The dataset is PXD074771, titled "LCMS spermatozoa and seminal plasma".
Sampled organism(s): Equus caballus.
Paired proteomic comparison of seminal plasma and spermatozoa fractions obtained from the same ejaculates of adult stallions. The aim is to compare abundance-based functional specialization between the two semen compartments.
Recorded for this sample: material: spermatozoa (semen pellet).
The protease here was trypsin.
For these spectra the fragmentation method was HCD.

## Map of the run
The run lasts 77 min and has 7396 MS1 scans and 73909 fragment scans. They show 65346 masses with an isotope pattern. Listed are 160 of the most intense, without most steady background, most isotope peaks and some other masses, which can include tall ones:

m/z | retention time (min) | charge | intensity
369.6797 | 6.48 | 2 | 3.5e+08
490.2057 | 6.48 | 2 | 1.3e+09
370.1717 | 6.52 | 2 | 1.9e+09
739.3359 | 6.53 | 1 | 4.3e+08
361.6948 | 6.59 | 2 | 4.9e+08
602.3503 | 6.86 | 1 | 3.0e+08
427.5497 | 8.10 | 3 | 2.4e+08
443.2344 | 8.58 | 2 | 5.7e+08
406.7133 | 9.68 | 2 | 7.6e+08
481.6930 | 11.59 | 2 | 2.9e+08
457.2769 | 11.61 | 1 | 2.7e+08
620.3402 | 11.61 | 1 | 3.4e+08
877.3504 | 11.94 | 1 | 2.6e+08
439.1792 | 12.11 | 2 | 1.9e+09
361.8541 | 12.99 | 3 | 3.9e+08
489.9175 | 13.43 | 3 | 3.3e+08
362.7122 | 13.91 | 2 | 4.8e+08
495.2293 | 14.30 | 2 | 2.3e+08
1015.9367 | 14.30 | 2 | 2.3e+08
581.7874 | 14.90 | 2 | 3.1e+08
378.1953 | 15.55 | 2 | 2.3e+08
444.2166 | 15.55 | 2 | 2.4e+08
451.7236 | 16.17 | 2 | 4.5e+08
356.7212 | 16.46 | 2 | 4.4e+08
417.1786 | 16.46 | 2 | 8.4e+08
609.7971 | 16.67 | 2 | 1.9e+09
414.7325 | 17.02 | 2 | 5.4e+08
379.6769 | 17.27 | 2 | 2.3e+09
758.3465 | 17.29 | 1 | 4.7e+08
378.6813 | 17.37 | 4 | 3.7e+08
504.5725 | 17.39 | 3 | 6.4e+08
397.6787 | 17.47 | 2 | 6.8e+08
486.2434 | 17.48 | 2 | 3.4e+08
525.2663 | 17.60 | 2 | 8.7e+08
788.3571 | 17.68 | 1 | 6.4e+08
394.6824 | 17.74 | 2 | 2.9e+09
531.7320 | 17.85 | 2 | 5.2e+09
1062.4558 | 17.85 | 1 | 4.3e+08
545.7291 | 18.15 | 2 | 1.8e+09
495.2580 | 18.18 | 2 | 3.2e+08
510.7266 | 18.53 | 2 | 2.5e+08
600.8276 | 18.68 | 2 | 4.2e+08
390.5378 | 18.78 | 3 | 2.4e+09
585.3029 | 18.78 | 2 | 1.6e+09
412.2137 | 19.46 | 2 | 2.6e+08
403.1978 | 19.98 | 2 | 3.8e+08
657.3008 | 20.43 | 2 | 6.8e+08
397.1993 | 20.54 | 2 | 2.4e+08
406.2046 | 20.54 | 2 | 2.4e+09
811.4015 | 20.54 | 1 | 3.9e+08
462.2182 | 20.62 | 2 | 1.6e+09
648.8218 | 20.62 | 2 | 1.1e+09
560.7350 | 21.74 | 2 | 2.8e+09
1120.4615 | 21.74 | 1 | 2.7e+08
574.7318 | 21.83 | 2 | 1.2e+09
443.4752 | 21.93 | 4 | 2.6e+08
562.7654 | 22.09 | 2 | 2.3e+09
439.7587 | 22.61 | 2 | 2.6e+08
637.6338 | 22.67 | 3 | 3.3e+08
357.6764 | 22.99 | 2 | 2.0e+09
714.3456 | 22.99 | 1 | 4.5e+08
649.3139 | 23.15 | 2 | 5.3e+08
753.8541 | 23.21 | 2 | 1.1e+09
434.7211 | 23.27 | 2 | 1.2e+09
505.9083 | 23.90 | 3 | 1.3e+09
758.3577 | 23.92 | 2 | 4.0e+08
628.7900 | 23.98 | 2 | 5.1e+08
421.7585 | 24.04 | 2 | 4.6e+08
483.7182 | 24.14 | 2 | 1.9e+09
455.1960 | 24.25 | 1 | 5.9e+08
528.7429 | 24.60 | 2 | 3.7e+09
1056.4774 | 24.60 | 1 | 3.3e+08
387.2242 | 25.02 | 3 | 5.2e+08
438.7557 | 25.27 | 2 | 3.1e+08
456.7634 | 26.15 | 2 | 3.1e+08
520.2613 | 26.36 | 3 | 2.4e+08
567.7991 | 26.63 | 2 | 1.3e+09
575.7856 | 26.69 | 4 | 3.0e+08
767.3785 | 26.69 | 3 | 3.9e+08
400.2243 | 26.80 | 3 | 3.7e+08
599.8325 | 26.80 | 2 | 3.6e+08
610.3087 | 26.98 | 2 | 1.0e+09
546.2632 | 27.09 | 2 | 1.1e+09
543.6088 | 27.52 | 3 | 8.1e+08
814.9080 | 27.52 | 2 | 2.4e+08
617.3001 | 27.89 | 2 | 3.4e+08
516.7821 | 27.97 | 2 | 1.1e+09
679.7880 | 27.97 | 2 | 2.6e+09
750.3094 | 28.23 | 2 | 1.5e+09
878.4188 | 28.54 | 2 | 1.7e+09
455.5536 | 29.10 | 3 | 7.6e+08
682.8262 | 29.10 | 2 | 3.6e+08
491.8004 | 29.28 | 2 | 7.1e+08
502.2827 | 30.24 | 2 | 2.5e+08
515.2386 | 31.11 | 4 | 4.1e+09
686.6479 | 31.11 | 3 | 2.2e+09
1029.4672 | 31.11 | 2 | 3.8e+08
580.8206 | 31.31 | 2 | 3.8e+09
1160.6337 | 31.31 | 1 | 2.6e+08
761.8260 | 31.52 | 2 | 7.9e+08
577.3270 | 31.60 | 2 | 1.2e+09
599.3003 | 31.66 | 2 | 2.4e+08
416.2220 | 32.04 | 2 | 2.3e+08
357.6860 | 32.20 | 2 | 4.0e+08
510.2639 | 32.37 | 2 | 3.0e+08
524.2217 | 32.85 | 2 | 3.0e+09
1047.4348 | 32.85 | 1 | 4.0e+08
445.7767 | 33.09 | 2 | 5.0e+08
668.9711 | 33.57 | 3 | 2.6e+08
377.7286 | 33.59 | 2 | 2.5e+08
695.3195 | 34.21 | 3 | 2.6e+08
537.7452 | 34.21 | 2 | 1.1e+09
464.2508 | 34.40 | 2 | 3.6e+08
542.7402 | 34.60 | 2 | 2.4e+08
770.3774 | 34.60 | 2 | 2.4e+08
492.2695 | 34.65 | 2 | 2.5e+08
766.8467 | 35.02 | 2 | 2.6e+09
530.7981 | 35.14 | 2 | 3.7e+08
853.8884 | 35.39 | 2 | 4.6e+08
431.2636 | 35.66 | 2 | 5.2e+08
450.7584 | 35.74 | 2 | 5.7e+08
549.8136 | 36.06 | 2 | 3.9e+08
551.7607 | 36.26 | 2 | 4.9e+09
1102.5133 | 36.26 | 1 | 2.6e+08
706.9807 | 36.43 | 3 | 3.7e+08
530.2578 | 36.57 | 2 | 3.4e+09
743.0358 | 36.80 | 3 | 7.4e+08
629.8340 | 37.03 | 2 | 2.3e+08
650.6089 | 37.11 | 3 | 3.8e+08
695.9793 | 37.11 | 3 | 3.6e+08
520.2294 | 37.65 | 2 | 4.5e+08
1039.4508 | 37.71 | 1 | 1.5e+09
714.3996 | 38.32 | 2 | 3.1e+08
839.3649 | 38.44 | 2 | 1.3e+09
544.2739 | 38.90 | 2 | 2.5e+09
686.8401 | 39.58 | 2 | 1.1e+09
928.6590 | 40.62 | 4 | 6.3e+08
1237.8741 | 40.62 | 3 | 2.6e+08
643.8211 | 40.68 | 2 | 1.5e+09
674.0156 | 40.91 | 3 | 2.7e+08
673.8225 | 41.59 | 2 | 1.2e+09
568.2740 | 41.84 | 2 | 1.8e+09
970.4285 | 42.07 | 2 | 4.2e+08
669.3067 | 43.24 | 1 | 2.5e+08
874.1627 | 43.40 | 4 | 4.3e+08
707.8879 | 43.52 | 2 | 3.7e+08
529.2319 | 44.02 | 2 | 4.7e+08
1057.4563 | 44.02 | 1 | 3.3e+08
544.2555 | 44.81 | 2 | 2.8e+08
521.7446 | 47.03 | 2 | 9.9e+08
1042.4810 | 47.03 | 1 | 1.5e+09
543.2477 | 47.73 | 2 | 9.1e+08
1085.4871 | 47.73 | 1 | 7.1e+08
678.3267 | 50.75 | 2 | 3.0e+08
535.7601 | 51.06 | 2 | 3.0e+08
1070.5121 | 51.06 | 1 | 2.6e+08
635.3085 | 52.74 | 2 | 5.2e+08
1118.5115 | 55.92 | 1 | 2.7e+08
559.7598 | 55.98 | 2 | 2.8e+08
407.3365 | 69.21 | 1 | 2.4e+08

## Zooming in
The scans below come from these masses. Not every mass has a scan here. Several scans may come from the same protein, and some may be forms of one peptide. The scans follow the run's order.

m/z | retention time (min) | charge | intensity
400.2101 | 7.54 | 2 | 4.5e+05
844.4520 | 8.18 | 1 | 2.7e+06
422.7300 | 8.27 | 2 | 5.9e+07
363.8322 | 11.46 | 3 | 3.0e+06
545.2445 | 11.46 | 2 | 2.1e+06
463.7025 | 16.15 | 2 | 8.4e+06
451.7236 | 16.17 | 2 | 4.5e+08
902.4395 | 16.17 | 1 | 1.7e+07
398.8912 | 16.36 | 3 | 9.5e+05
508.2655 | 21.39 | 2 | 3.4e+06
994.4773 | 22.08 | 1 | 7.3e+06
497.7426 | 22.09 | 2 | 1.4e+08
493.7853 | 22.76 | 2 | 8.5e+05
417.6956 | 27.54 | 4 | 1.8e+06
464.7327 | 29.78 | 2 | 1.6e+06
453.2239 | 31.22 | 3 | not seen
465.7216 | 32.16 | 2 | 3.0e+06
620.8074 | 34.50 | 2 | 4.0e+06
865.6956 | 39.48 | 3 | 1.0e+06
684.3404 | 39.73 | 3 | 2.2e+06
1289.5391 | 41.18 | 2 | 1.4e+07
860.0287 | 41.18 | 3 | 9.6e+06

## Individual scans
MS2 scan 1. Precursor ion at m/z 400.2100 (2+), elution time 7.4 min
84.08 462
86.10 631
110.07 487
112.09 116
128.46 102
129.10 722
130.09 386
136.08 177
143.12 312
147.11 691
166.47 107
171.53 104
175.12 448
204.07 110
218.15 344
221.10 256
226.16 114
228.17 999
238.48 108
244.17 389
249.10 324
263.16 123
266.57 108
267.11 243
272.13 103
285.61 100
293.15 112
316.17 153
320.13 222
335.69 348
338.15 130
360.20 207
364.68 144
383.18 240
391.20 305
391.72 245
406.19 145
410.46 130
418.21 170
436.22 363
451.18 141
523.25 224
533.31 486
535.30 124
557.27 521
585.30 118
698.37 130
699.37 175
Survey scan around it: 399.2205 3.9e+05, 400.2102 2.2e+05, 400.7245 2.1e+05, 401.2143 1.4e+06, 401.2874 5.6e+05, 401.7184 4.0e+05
Call: EHAMLAK (0.80)
Protein: G1 to S phase transition 1 (GSPT1, F6YDK2), if the peptide is right
Annotation:
| m/z | ion |
|---|---|
| 147.11 | y1 |
| 218.15 | y2 |
| 533.31 | y5 |
| 335.69 | y6²⁺ |
| 267.11 | b2 |
| 338.15 | b3 |
| 129.10 | y1-H2O |
| 130.09 | y1-NH3 |
| 249.10 | b2-H2O |
| 320.13 | b3-H2O |
| 451.18 | b4-H2O |
| 391.20 | precursor-H2O²⁺ |
| 316.17 | int. AML |
| 84.08 | Imm-K-NH3 |
| 86.10 | Imm-L/I |
| 110.07 | Imm-H |

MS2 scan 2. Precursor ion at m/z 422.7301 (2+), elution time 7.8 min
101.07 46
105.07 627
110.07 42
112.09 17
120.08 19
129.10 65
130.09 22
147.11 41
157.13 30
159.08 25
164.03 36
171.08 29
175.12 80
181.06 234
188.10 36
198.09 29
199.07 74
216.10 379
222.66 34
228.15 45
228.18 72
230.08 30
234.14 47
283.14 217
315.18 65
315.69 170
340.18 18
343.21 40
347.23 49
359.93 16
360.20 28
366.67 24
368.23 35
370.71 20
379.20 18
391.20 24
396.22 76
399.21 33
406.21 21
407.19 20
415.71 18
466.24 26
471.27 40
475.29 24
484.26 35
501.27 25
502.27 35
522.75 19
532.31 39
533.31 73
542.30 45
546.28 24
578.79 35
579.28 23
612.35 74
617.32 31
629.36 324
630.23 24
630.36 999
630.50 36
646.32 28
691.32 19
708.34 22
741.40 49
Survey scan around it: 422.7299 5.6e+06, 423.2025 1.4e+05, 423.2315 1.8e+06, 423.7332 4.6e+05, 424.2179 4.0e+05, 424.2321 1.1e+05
Call: SQPGQLSK (0.99)
Protein: Serine protease inhibitor Kazal-type 1 (F7D216)
Annotation:
| m/z | ion |
|---|---|
| 147.11 | y1 |
| 234.14 | y2 |
| 347.23 | y3 |
| 475.29 | y4 |
| 532.31 | y5 |
| 629.36 | y6 |
| 315.18 | y6²⁺ |
| 216.10 | b2 |
| 129.10 | y1-H2O |
| 130.09 | y1-NH3 |
| 198.09 | b2-H2O |
| 199.07 | b2-NH3 |
| 188.10 | a2 |
| 283.14 | int. QPG |
| 396.22 | int. PGQL |
| 101.07 | Imm-Q |

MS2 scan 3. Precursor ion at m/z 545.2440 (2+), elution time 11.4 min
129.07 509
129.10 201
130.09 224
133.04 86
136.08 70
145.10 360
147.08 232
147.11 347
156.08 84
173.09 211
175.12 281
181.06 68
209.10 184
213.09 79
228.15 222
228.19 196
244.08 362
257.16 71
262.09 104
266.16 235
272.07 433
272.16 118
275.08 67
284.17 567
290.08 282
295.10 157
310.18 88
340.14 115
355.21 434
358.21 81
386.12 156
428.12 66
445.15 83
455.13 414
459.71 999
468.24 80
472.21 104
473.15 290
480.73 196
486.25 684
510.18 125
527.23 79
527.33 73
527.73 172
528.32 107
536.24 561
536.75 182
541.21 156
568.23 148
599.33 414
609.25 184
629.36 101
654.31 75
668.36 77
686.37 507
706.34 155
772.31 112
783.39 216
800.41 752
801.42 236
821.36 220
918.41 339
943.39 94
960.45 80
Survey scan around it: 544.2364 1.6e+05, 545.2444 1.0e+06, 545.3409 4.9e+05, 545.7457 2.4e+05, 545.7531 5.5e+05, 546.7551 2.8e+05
Call: EC[+57.0215]NSLMAHK (0.99)
Protein: Inactive ribonuclease-like protein 10 (RNASE10, Q70IB3)
Annotation:
| m/z | ion |
|---|---|
| 147.11 | y1 |
| 284.17 | y2 |
| 355.21 | y3 |
| 486.25 | y4 |
| 599.33 | y5 |
| 686.37 | y6 |
| 800.41 | y7 |
| 960.45 | y8 |
| 480.73 | y8²⁺ |
| 290.08 | b2 |
| 129.10 | y1-H2O |
| 130.09 | y1-NH3 |
| 266.16 | y2-H2O |
| 468.24 | y4-H2O |
| 668.36 | y6-H2O |
| 783.39 | y7-NH3 |
| 472.21 | y8-NH3²⁺ |
| 272.07 | b2-H2O |
| 386.12 | b3-H2O |
| 473.15 | b4-H2O |
| 262.09 | a2 |
| 536.24 | precursor-H2O²⁺ |
| 209.10 | int. AH |
| 275.08 | int. C[+57.0215]N |
| 340.14 | int. MAH |
| 133.04 | Imm-C(cam) |

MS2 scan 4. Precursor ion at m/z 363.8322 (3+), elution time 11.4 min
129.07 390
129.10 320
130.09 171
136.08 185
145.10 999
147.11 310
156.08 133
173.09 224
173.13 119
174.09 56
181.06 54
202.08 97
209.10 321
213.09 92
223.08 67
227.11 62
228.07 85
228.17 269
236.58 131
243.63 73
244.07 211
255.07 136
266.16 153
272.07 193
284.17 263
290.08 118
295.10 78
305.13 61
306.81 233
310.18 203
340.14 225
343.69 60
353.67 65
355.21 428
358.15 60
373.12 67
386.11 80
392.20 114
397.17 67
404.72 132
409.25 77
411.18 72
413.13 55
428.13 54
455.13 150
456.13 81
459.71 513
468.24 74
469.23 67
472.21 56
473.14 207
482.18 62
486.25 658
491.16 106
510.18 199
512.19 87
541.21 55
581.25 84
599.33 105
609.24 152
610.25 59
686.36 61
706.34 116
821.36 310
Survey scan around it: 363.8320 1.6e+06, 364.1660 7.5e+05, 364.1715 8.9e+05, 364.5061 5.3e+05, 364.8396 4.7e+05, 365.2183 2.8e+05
The same neutral mass as scan 3, in a different charge state and at about the same time. Shared peaks include that scan's b2, y1, y2, y3, y4, y5 and y6.
Call: EC[+57.0215]NSLMAHK (0.99)
Protein: Inactive ribonuclease-like protein 10 (RNASE10, Q70IB3)
Annotation:
| m/z | ion |
|---|---|
| 147.11 | y1 |
| 284.17 | y2 |
| 355.21 | y3 |
| 486.25 | y4 |
| 243.63 | y4²⁺ |
| 599.33 | y5 |
| 686.36 | y6 |
| 343.69 | y6²⁺ |
| 290.08 | b2 |
| 491.16 | b4 |
| 129.10 | y1-H2O |
| 130.09 | y1-NH3 |
| 266.16 | y2-H2O |
| 468.24 | y4-H2O |
| 469.23 | y4-NH3 |
| 392.20 | y7-NH3²⁺ |
| 472.21 | y8-NH3²⁺ |
| 272.07 | b2-H2O |
| 386.11 | b3-H2O |
| 473.14 | b4-H2O |
| 358.15 | precursor-NH3³⁺ |
| 340.14 | int. MAH |

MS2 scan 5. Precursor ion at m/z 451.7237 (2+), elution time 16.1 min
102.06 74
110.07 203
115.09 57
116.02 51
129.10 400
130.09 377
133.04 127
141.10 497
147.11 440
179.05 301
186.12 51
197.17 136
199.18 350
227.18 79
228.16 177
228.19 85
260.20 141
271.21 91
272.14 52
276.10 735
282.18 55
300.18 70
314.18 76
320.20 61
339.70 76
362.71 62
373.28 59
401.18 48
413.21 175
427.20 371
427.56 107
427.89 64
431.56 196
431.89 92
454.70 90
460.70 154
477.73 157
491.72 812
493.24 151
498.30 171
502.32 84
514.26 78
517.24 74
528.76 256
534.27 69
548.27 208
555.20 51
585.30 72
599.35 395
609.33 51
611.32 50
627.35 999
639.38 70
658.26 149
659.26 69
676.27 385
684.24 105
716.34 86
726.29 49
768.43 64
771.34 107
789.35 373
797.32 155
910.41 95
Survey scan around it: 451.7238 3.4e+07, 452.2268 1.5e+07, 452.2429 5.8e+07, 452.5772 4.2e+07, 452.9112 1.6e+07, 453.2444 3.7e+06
Call: IIRDEPC[+57.0215] (0.98)
Protein: Serine protease inhibitor Kazal-type 1 (F7D216)
Annotation:
| m/z | ion |
|---|---|
| 179.05 | y1 |
| 276.10 | y2 |
| 676.27 | y5 |
| 789.35 | y6 |
| 227.18 | b2 |
| 498.30 | b4 |
| 627.35 | b5 |
| 314.18 | b5²⁺ |
| 362.71 | b6²⁺ |
| 658.26 | y5-H2O |
| 771.34 | y6-H2O |
| 609.33 | b5-H2O |
| 199.18 | a2 |
| 599.35 | a5 |
| 401.18 | int. RDE |
| 514.26 | int. IRDE |
| 102.06 | Imm-E |
| 133.04 | Imm-C(cam) |

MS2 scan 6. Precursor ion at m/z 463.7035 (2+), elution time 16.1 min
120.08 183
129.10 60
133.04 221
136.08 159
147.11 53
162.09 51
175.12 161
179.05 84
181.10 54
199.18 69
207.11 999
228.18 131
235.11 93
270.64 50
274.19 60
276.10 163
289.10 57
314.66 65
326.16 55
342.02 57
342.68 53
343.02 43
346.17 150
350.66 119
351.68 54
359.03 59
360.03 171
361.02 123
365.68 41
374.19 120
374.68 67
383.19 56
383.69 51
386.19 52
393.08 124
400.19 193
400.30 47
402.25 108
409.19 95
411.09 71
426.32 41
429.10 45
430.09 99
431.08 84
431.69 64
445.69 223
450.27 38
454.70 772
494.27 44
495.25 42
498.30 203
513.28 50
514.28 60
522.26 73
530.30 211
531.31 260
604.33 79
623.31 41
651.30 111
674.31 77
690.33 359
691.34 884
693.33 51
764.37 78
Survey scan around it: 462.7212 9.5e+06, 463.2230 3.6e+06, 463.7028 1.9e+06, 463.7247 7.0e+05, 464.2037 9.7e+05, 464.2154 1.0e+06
Call: none found

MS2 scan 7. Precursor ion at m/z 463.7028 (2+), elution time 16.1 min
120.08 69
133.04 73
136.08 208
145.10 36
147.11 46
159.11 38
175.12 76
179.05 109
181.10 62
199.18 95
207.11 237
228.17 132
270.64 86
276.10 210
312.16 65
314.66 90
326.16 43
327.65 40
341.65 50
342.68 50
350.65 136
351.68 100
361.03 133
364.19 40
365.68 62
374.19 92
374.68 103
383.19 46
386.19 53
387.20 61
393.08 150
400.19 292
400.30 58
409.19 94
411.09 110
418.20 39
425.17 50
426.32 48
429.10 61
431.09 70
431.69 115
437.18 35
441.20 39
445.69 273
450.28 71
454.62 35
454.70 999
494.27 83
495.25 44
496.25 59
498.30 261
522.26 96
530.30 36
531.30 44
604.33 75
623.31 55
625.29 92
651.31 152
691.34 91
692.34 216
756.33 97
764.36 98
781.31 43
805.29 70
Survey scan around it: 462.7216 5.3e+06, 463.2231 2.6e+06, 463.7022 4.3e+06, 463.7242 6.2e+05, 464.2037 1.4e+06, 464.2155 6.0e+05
Compared with scan 5, the neutral mass is about 23.96 Da heavier. The peaks in common include that scan's b4, y1 and y2. Shifted by that mass, divided by the ion's charge: scan 5's b5 to 651.31, b5²⁺ to 326.16, b6²⁺ to 374.68.
Call: IIRDEPC[+57.0215] + an aluminium ion in place of three protons (+23.958 Da) (site open) (0.80)
Protein: Serine protease inhibitor Kazal-type 1 (F7D216), if the peptide is right
Annotation:
| m/z | ion |
|---|---|
| 179.05 | y1 |
| 276.10 | y2 |
| 429.10 | y3 |
| 498.30 | b4 |
| 651.31 | b5 |
| 326.16 | b5²⁺ |
| 374.68 | b6²⁺ |
| 411.09 | y3-H2O |
| 365.68 | b6-H2O²⁺ |
| 199.18 | a2 |
| 623.31 | a5 |
| 454.70 | precursor-H2O²⁺ |
| 133.04 | Imm-C(cam) |

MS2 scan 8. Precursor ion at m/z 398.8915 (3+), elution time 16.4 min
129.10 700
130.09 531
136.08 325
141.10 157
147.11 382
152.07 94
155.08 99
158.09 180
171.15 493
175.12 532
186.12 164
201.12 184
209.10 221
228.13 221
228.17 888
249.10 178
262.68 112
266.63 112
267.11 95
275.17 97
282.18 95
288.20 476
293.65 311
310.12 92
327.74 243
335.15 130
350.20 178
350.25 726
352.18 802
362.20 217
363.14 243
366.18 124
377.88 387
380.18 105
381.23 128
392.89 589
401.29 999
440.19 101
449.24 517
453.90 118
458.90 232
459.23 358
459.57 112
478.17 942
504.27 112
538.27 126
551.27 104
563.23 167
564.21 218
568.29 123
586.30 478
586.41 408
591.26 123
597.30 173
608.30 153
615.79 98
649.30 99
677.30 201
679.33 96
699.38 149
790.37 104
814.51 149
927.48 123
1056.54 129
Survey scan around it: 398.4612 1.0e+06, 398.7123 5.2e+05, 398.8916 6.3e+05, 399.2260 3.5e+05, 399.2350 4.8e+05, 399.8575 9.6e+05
Call: EGGHDIK[+57.0215]IIR (0.90)
Protein: Serine protease inhibitor Kazal-type 1 (F7D216)
Annotation:
| m/z | ion |
|---|---|
| 175.12 | y1 |
| 288.20 | y2 |
| 401.29 | y3 |
| 586.41 | y4 |
| 350.25 | y5²⁺ |
| 814.51 | y6 |
| 158.09 | y1-NH3 |
| 363.14 | b4-H2O |
| 478.17 | b5-H2O |
| 392.89 | precursor-H2O³⁺ |
| 310.12 | int. GHD |

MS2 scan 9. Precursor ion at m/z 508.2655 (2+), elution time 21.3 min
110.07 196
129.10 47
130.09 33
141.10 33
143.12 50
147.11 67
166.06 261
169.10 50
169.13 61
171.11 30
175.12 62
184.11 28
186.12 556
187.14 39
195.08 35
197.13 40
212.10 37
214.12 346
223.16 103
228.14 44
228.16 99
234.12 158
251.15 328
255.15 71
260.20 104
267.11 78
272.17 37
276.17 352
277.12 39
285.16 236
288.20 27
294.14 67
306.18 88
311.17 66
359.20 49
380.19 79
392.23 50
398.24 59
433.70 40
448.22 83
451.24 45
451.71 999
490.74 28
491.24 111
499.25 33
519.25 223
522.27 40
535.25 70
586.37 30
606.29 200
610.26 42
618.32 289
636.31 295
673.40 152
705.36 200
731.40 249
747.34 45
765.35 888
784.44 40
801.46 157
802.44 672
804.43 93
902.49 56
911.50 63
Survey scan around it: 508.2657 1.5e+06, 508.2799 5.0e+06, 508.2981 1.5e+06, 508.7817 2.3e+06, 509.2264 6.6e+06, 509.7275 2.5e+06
Call: NPVVAC[+57.0215]DLK (0.90)
Protein: Inactive ribonuclease-like protein 10 (RNASE10, Q70IB3)
Annotation:
| m/z | ion |
|---|---|
| 147.11 | y1 |
| 260.20 | y2 |
| 535.25 | y4 |
| 606.29 | y5 |
| 705.36 | y6 |
| 804.43 | y7 |
| 451.24 | y8²⁺ |
| 212.10 | b2 |
| 311.17 | b3 |
| 129.10 | y1-H2O |
| 130.09 | y1-NH3 |
| 195.08 | b2-NH3 |
| 294.14 | b3-NH3 |
| 392.23 | b4-H2O |
| 184.11 | a2 |
Looks chimeric with: NVALVAGDTR, charge 2, m/z 508.28; its peaks: y1 175.12, b2 214.12, y2 276.17, b3 285.16, b4 398.24, y4 448.22, y5 519.25, y6 618.32, y7 731.40, y8 802.44

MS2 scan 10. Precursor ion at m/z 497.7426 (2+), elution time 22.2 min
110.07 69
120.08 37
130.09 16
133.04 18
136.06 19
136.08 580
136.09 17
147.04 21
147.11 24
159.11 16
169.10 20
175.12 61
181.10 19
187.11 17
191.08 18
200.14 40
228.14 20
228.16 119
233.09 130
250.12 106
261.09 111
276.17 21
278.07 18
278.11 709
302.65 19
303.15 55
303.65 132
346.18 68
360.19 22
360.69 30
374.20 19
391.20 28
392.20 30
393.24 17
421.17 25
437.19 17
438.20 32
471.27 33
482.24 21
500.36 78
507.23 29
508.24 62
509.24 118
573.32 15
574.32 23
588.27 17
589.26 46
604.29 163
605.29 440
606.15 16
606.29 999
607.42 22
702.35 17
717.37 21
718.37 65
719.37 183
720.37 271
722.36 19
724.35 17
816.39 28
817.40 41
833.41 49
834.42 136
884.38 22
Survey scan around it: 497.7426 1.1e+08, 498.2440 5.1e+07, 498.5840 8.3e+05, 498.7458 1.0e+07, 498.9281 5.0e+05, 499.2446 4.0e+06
Call: YNLPAC[+57.0215]TR (0.98)
Protein: Serine protease inhibitor Kazal-type 1 (F7D216)
Annotation:
| m/z | ion |
|---|---|
| 175.12 | y1 |
| 276.17 | y2 |
| 507.23 | y4 |
| 604.29 | y5 |
| 302.65 | y5²⁺ |
| 717.37 | y6 |
| 278.11 | b2 |
| 261.09 | b2-NH3 |
| 250.12 | a2 |
| 133.04 | Imm-C(cam) |
| 136.08 | Imm-Y |

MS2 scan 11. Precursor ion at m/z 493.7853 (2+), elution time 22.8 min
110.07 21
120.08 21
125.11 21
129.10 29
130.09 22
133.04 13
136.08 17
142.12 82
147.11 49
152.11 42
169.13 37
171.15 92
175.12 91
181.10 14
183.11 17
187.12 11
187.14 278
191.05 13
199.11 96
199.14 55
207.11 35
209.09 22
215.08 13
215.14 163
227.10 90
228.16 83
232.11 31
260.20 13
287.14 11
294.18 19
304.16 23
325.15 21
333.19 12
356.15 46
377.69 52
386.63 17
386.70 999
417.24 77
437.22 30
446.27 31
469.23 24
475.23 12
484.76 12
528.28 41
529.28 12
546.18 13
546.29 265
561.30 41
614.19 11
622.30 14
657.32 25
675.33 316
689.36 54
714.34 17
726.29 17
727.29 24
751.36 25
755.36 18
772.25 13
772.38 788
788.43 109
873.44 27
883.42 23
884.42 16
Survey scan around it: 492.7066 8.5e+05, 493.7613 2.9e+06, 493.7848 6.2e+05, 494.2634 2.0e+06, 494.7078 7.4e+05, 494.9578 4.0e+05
Call: VVVQDLGTR (0.90)
Protein: Protocadherin-16 (DCHS1, F6XB32)
Annotation:
| m/z | ion |
|---|---|
| 175.12 | y1 |
| 333.19 | y3 |
| 446.27 | y4 |
| 561.30 | y5 |
| 689.36 | y6 |
| 788.43 | y7 |
| 199.14 | b2 |
| 171.15 | a2 |
Looks chimeric with: LTPEEIER, charge 2, m/z 493.76; its peaks: b2 215.14, y2 304.16, y3 417.24, y4 546.29, y5 675.33, y6 772.38

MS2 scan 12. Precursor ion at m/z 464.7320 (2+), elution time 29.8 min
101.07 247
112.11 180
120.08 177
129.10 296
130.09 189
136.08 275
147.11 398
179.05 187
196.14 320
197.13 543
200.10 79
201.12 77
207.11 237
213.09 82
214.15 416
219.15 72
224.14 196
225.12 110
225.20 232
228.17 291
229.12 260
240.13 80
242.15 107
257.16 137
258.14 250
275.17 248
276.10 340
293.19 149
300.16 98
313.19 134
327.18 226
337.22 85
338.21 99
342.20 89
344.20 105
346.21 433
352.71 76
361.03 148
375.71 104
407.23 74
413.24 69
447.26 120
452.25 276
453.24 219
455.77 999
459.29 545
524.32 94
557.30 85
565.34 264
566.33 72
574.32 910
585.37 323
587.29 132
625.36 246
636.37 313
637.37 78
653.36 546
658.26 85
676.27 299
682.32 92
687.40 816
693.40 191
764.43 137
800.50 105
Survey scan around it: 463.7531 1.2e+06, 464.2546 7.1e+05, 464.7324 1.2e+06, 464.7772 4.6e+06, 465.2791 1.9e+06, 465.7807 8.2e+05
Compared with scan 5, the neutral mass is about 26.02 Da heavier. The peaks in common include scan 5's y1, y2 and y5. Moved by the same mass, divided by the ion's charge: scan 5's b4 to 524.32, b5 to 653.36, b5²⁺ to 327.18, b6²⁺ to 375.71.
Call: [+26.0157]-IIRDEPC[+57.0215] (0.75)
Protein: Serine protease inhibitor Kazal-type 1 (F7D216), if the peptide is right
Annotation:
| m/z | ion |
|---|---|
| 179.05 | y1 |
| 276.10 | y2 |
| 676.27 | y5 |
| 524.32 | b4 |
| 653.36 | b5 |
| 327.18 | b5²⁺ |
| 375.71 | b6²⁺ |
| 658.26 | y5-H2O |
| 112.11 | a1 |
| 225.20 | a2 |
| 625.36 | a5 |

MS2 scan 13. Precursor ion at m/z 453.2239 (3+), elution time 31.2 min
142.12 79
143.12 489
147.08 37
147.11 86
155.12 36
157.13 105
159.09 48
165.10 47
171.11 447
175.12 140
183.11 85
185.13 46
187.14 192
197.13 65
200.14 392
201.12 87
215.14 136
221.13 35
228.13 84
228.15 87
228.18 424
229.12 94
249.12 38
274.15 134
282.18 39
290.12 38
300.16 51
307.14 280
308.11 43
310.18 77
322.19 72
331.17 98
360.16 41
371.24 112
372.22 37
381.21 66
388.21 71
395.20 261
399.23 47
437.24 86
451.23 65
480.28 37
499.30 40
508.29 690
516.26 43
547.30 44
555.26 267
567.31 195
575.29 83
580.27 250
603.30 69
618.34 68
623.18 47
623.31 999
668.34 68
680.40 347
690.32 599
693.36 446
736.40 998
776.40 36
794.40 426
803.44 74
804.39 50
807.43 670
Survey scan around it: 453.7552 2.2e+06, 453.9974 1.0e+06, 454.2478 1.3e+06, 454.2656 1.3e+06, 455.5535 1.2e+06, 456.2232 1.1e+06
Call: SSRPFDLTFC[+57.0215]K (0.90)
Protein: Inactive ribonuclease-like protein 10 (RNASE10, Q70IB3)
Annotation:
| m/z | ion |
|---|---|
| 147.11 | y1 |
| 307.14 | y2 |
| 555.26 | y4 |
| 668.34 | y5 |
| 331.17 | b3 |
| 575.29 | b5 |
| 690.32 | b6 |
| 290.12 | y2-NH3 |
| 147.08 | a2 |
| 547.30 | a5 |
Looks chimeric with: VAIDLGYR, charge 2, m/z 453.76; its peaks: b2 171.11, y1 175.12, y3 395.20, y4 508.29, y5 623.31, y6 736.40, y7 807.43

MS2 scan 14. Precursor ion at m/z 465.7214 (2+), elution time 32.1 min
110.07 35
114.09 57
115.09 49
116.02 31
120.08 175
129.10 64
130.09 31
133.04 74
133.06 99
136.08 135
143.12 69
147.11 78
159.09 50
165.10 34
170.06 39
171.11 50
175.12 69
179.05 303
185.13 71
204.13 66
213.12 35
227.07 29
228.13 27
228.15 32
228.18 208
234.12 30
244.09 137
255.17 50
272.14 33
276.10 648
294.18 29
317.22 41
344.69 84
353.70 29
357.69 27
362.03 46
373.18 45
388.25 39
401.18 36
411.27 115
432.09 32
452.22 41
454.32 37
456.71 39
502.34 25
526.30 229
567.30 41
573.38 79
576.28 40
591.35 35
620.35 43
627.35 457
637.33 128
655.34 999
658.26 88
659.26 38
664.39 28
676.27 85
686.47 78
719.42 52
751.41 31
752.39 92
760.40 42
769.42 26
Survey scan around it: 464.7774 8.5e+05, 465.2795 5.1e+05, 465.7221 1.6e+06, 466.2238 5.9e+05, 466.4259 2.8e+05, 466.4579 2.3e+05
Relative to scan 5, this peptide measures about 28.00 Da heavier. The peaks in common include scan 5's y1, y2 and y5. Moved by the same mass: scan 5's b2 to 255.17, b4 to 526.30, b5 to 655.34.
Call: [+27.9949]-IIRDEPC[+57.0215] (0.75)
Protein: Serine protease inhibitor Kazal-type 1 (F7D216), if the peptide is right
Annotation:
| m/z | ion |
|---|---|
| 179.05 | y1 |
| 276.10 | y2 |
| 676.27 | y5 |
| 255.17 | b2 |
| 411.27 | b3 |
| 526.30 | b4 |
| 655.34 | b5 |
| 752.39 | b6 |
| 658.26 | y5-H2O |
| 637.33 | b5-H2O |
| 114.09 | a1 |
| 627.35 | a5 |
| 456.71 | precursor-H2O²⁺ |
| 272.14 | int. RD |
| 401.18 | int. RDE |
| 133.04 | Imm-C(cam) |

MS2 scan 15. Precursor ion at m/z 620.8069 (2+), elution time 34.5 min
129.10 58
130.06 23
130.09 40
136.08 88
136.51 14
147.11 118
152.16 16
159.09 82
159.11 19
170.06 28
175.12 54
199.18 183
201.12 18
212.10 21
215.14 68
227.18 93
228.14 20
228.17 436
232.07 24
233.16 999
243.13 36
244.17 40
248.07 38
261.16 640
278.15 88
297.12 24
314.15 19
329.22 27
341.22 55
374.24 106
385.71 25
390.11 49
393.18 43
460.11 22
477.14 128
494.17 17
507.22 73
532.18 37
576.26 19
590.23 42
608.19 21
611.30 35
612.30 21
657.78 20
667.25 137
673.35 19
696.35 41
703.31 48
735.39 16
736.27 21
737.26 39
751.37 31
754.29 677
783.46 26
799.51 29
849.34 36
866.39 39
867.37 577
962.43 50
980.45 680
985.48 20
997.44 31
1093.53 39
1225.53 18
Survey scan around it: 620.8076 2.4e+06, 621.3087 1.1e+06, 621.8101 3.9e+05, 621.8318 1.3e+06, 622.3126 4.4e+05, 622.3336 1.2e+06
Call: FIIISC[+57.0215]NDMK (0.99)
Protein: Inactive ribonuclease-like protein 10 (RNASE10, Q70IB3)
Annotation:
| m/z | ion |
|---|---|
| 147.11 | y1 |
| 278.15 | y2 |
| 393.18 | y3 |
| 507.22 | y4 |
| 667.25 | y5 |
| 754.29 | y6 |
| 867.37 | y7 |
| 980.45 | y8 |
| 1093.53 | y9 |
| 261.16 | b2 |
| 374.24 | b3 |
| 129.10 | y1-H2O |
| 130.09 | y1-NH3 |
| 737.26 | y6-NH3 |
| 233.16 | a2 |
| 612.30 | precursor-NH3²⁺ |
| 199.18 | int. II-CO |
| 201.12 | int. IS |
| 227.18 | int. II |
| 248.07 | int. SC[+57.0215] |
| 390.11 | int. C[+57.0215]ND |
| 477.14 | int. SC[+57.0215]ND |

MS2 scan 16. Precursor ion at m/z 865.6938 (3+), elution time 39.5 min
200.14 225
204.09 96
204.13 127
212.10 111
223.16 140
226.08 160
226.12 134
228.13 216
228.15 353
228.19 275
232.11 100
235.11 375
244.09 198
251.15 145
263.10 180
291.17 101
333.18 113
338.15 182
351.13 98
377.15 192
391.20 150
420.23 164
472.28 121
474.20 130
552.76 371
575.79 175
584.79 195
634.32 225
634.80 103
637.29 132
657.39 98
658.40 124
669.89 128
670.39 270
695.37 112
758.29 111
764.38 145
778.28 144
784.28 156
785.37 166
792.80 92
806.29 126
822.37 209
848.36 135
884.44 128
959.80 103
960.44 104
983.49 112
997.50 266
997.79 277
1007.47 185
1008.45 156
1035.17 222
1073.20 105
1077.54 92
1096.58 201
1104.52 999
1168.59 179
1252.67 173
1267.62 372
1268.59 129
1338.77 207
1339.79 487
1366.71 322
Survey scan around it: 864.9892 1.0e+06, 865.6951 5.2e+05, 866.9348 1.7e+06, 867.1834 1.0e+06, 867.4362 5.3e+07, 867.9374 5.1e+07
Call: DFNPVC[+57.0215]GSDM[+15.9949]STYPNEC[+57.0215]ALC[+57.0215]LK selected as M+1 (0.90)
Protein: Serine protease inhibitor Kazal-type 1 (F7D216)
Annotation:
| m/z | ion |
|---|---|
| 420.23 | y3 |
| 764.38 | y6 |
| 1007.47 | y8 |
| 1104.52 | y9 |
| 552.76 | y9²⁺ |
| 263.10 | b2 |
| 377.15 | b3 |
| 474.20 | b4 |
| 235.11 | a2 |

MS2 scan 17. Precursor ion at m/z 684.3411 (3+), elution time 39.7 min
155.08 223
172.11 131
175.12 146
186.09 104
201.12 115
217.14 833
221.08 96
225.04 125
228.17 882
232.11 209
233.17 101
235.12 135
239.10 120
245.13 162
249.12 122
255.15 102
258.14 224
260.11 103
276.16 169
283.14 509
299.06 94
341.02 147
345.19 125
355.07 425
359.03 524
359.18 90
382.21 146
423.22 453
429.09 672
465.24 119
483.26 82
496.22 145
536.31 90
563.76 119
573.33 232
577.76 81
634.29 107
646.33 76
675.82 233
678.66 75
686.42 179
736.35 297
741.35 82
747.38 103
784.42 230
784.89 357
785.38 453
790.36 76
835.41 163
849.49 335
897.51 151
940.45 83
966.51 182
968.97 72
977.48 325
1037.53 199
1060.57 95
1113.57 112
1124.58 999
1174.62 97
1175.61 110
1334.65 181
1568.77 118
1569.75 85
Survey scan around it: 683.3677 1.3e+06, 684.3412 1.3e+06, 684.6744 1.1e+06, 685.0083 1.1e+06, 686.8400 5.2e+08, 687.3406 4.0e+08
Call: PGQVTPHC[+57.0215]NYLTFIFEK (0.99)
Protein: Inactive ribonuclease-like protein 10 (RNASE10, Q70IB3)
Annotation:
| m/z | ion |
|---|---|
| 276.16 | y2 |
| 423.22 | y3 |
| 536.31 | y4 |
| 784.42 | y6 |
| 897.51 | y7 |
| 1060.57 | y8 |
| 1174.62 | y9 |
| 1334.65 | y10 |
| 736.35 | y11²⁺ |
| 1568.77 | y12 |
| 784.89 | y12²⁺ |
| 835.41 | y13²⁺ |
| 977.48 | y16²⁺ |
| 155.08 | b2 |
| 283.14 | b3 |
| 382.21 | b4 |
| 483.26 | b5 |
| 359.18 | b7²⁺ |
| 496.22 | b9²⁺ |
| 577.76 | b10²⁺ |
| 634.29 | b11²⁺ |
| 258.14 | y2-H2O |
| 940.45 | y15-NH3²⁺ |
| 968.97 | y16-NH3²⁺ |
| 465.24 | b5-H2O |
| 675.82 | b12-H2O²⁺ |
| 255.15 | a3 |
| 678.66 | precursor-NH3³⁺ |
| 785.38 | y12²⁺ isotope |

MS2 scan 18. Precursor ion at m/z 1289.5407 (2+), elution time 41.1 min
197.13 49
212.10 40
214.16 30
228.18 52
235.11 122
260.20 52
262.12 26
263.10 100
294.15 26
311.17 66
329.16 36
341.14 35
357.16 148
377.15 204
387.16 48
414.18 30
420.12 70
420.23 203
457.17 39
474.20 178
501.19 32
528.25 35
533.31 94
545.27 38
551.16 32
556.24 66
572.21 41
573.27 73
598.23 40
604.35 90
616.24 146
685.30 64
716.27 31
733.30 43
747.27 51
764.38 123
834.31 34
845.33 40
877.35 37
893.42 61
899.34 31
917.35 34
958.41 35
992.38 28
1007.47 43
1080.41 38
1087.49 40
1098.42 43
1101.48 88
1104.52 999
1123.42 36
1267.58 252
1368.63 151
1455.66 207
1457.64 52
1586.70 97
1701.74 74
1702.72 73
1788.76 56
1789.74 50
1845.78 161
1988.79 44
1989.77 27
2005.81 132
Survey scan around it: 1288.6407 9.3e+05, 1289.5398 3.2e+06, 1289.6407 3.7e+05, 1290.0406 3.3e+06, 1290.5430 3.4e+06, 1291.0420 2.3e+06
Call: DFNPVC[+57.0215]GSDMSTYPNEC[+57.0215]ALC[+57.0215]LK (0.99)
Protein: Serine protease inhibitor Kazal-type 1 (F7D216)
Annotation:
| m/z | ion |
|---|---|
| 260.20 | y2 |
| 420.23 | y3 |
| 533.31 | y4 |
| 604.35 | y5 |
| 764.38 | y6 |
| 893.42 | y7 |
| 1007.47 | y8 |
| 1104.52 | y9 |
| 1267.58 | y10 |
| 1368.63 | y11 |
| 1455.66 | y12 |
| 1586.70 | y13 |
| 1701.74 | y14 |
| 1788.76 | y15 |
| 1845.78 | y16 |
| 2005.81 | y17 |
| 1101.48 | y19²⁺ |
| 263.10 | b2 |
| 377.15 | b3 |
| 474.20 | b4 |
| 573.27 | b5 |
| 733.30 | b6 |
| 877.35 | b8 |
| 992.38 | b9 |
| 1123.42 | b10 |
| 1087.49 | y9-NH3 |
| 1988.79 | y17-NH3 |
| 457.17 | b4-NH3 |
| 556.24 | b5-NH3 |
| 716.27 | b6-NH3 |
| 235.11 | a2 |
| 545.27 | a5 |
| 197.13 | int. PV |
| 212.10 | int. NP |
| 262.12 | int. FN |
| 311.17 | int. NPV |
| 341.14 | int. PNE |
| 357.16 | int. PVC[+57.0215] |
| 414.18 | int. PVC[+57.0215]G |
| 420.12 | int. C[+57.0215]GSD |
| 572.21 | int. PNEC[+57.0215]A |
| 616.24 | int. PVC[+57.0215]GSD |
| 685.30 | int. PNEC[+57.0215]AL |

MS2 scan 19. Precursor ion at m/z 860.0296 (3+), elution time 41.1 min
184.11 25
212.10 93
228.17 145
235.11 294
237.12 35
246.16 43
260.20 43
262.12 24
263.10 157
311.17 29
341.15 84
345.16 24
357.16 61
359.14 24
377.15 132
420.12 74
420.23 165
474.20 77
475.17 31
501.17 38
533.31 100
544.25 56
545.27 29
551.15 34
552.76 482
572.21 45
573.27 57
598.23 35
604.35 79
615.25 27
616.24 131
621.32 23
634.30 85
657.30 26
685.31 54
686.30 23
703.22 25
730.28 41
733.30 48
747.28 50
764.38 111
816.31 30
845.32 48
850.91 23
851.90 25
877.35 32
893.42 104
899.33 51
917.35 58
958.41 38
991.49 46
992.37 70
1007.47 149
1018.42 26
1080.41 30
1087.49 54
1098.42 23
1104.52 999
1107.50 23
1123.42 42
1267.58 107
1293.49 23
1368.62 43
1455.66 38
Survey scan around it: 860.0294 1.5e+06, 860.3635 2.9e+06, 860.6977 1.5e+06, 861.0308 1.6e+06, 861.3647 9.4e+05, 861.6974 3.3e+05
Same neutral mass as scan 18, at another charge and at about the same time. Recurring here: that scan's y5, y6, y7, y8, y9, y10, y11 and y12.
Call: DFNPVC[+57.0215]GSDMSTYPNEC[+57.0215]ALC[+57.0215]LK (0.99)
Protein: Serine protease inhibitor Kazal-type 1 (F7D216)
Annotation:
| m/z | ion |
|---|---|
| 260.20 | y2 |
| 420.23 | y3 |
| 533.31 | y4 |
| 604.35 | y5 |
| 764.38 | y6 |
| 893.42 | y7 |
| 1007.47 | y8 |
| 1104.52 | y9 |
| 552.76 | y9²⁺ |
| 1267.58 | y10 |
| 634.30 | y10²⁺ |
| 1368.62 | y11 |
| 1455.66 | y12 |
| 263.10 | b2 |
| 377.15 | b3 |
| 474.20 | b4 |
| 573.27 | b5 |
| 733.30 | b6 |
| 877.35 | b8 |
| 992.37 | b9 |
| 1123.42 | b10 |
| 1087.49 | y9-NH3 |
| 544.25 | y9-NH3²⁺ |
| 359.14 | b3-H2O |
| 1293.49 | b12-H2O |
| 235.11 | a2 |
| 545.27 | a5 |
| 184.11 | int. NP-CO |
| 212.10 | int. NP |
| 262.12 | int. FN |
| 311.17 | int. NPV |
| 341.15 | int. PNE |
| 345.16 | int. C[+57.0215]AL |
| 357.16 | int. PVC[+57.0215] |
| 420.12 | int. C[+57.0215]GSD |
| 572.21 | int. PNEC[+57.0215]A |
| 616.24 | int. PVC[+57.0215]GSD |

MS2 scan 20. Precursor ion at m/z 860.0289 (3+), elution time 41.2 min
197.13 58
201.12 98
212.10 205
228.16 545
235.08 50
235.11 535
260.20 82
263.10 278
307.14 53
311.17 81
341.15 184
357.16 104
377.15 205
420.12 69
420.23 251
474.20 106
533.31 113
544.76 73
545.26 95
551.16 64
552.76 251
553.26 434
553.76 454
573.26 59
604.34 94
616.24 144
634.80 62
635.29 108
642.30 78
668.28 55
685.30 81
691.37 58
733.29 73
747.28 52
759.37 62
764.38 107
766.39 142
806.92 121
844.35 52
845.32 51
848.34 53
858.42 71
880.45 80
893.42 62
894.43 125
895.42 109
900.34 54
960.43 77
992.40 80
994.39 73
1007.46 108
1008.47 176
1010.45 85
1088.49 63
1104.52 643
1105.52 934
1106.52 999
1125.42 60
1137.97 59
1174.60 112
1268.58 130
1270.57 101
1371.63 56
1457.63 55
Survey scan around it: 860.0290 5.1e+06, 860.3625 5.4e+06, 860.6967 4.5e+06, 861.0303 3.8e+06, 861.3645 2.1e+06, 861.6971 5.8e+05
The same neutral mass as scan 18, at another charge and at about the same time. Shared peaks include scan 18's y2, y3, y4, y5, y6, y7, y8 and y9.
Call: DFNPVC[+57.0215]GSDMSTYPNEC[+57.0215]ALC[+57.0215]LK (0.99)
Protein: Serine protease inhibitor Kazal-type 1 (F7D216)
Annotation:
| m/z | ion |
|---|---|
| 260.20 | y2 |
| 420.23 | y3 |
| 533.31 | y4 |
| 604.34 | y5 |
| 764.38 | y6 |
| 893.42 | y7 |
| 1007.46 | y8 |
| 1104.52 | y9 |
| 552.76 | y9²⁺ |
| 263.10 | b2 |
| 377.15 | b3 |
| 474.20 | b4 |
| 573.26 | b5 |
| 733.29 | b6 |
| 994.39 | y17-H2O²⁺ |
| 235.11 | a2 |
| 311.17 | int. NPV |
| 341.15 | int. PNE |
| 357.16 | int. PVC[+57.0215] |
| 420.12 | int. C[+57.0215]GSD |
| 616.24 | int. PVC[+57.0215]GSD |
| 685.30 | int. PNEC[+57.0215]AL |

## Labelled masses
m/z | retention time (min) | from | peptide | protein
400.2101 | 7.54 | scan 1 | EHAMLAK (uncertain) | GSPT1, if the peptide is right
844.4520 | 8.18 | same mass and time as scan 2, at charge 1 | SQPGQLSK | Serine protease inhibitor Kazal-type 1 (F7D216)
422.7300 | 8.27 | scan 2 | SQPGQLSK | Serine protease inhibitor Kazal-type 1 (F7D216)
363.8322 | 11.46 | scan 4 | EC[+57.0215]NSLMAHK | RNASE10
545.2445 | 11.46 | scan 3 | EC[+57.0215]NSLMAHK | RNASE10
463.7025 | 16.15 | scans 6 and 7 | IIRDEPC[+57.0215] with an aluminium ion in place of three protons (+23.958 Da); the site is not settled (uncertain) | Serine protease inhibitor Kazal-type 1 (F7D216), if the peptide is right
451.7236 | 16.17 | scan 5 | IIRDEPC[+57.0215] | Serine protease inhibitor Kazal-type 1 (F7D216)
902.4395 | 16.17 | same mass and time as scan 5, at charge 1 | IIRDEPC[+57.0215] | Serine protease inhibitor Kazal-type 1 (F7D216)
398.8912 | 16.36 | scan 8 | EGGHDIK[+57.0215]IIR | Serine protease inhibitor Kazal-type 1 (F7D216)
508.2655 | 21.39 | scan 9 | NPVVAC[+57.0215]DLK | RNASE10
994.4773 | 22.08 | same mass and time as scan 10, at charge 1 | YNLPAC[+57.0215]TR | Serine protease inhibitor Kazal-type 1 (F7D216)
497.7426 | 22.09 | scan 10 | YNLPAC[+57.0215]TR | Serine protease inhibitor Kazal-type 1 (F7D216)
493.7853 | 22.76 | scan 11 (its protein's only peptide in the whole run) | VVVQDLGTR | DCHS1 (rests on one peptide)
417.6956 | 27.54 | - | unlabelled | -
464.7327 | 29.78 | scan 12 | [+26.0157]-IIRDEPC[+57.0215] (uncertain) | Serine protease inhibitor Kazal-type 1 (F7D216), if the peptide is right
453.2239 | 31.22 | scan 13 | SSRPFDLTFC[+57.0215]K | RNASE10
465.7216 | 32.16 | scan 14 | [+27.9949]-IIRDEPC[+57.0215] (uncertain) | Serine protease inhibitor Kazal-type 1 (F7D216), if the peptide is right
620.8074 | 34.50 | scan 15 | FIIISC[+57.0215]NDMK | RNASE10
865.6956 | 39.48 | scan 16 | DFNPVC[+57.0215]GSDM[+15.9949]STYPNEC[+57.0215]ALC[+57.0215]LK selected as M+1 | Serine protease inhibitor Kazal-type 1 (F7D216)
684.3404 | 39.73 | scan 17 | PGQVTPHC[+57.0215]NYLTFIFEK | RNASE10
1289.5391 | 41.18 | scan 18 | DFNPVC[+57.0215]GSDMSTYPNEC[+57.0215]ALC[+57.0215]LK | Serine protease inhibitor Kazal-type 1 (F7D216)
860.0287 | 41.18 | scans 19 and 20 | DFNPVC[+57.0215]GSDMSTYPNEC[+57.0215]ALC[+57.0215]LK | Serine protease inhibitor Kazal-type 1 (F7D216)

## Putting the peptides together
- Scans 2, 5, 8, 10, 16, 18, 19 and 20: 5 peptides of Serine protease inhibitor Kazal-type 1 (F7D216). These scans cover residues 86-93, 102-131 and 134-147 of its 147 residues. Scans 7, 12 and 14 may belong here too.
- Scans 3, 4, 9, 13, 15 and 17: 5 peptides of Inactive ribonuclease-like protein 10 (RNASE10, Q70IB3). These scans cover residues 118-126, 154-162, 169-179 and 183-209 of its 213 residues.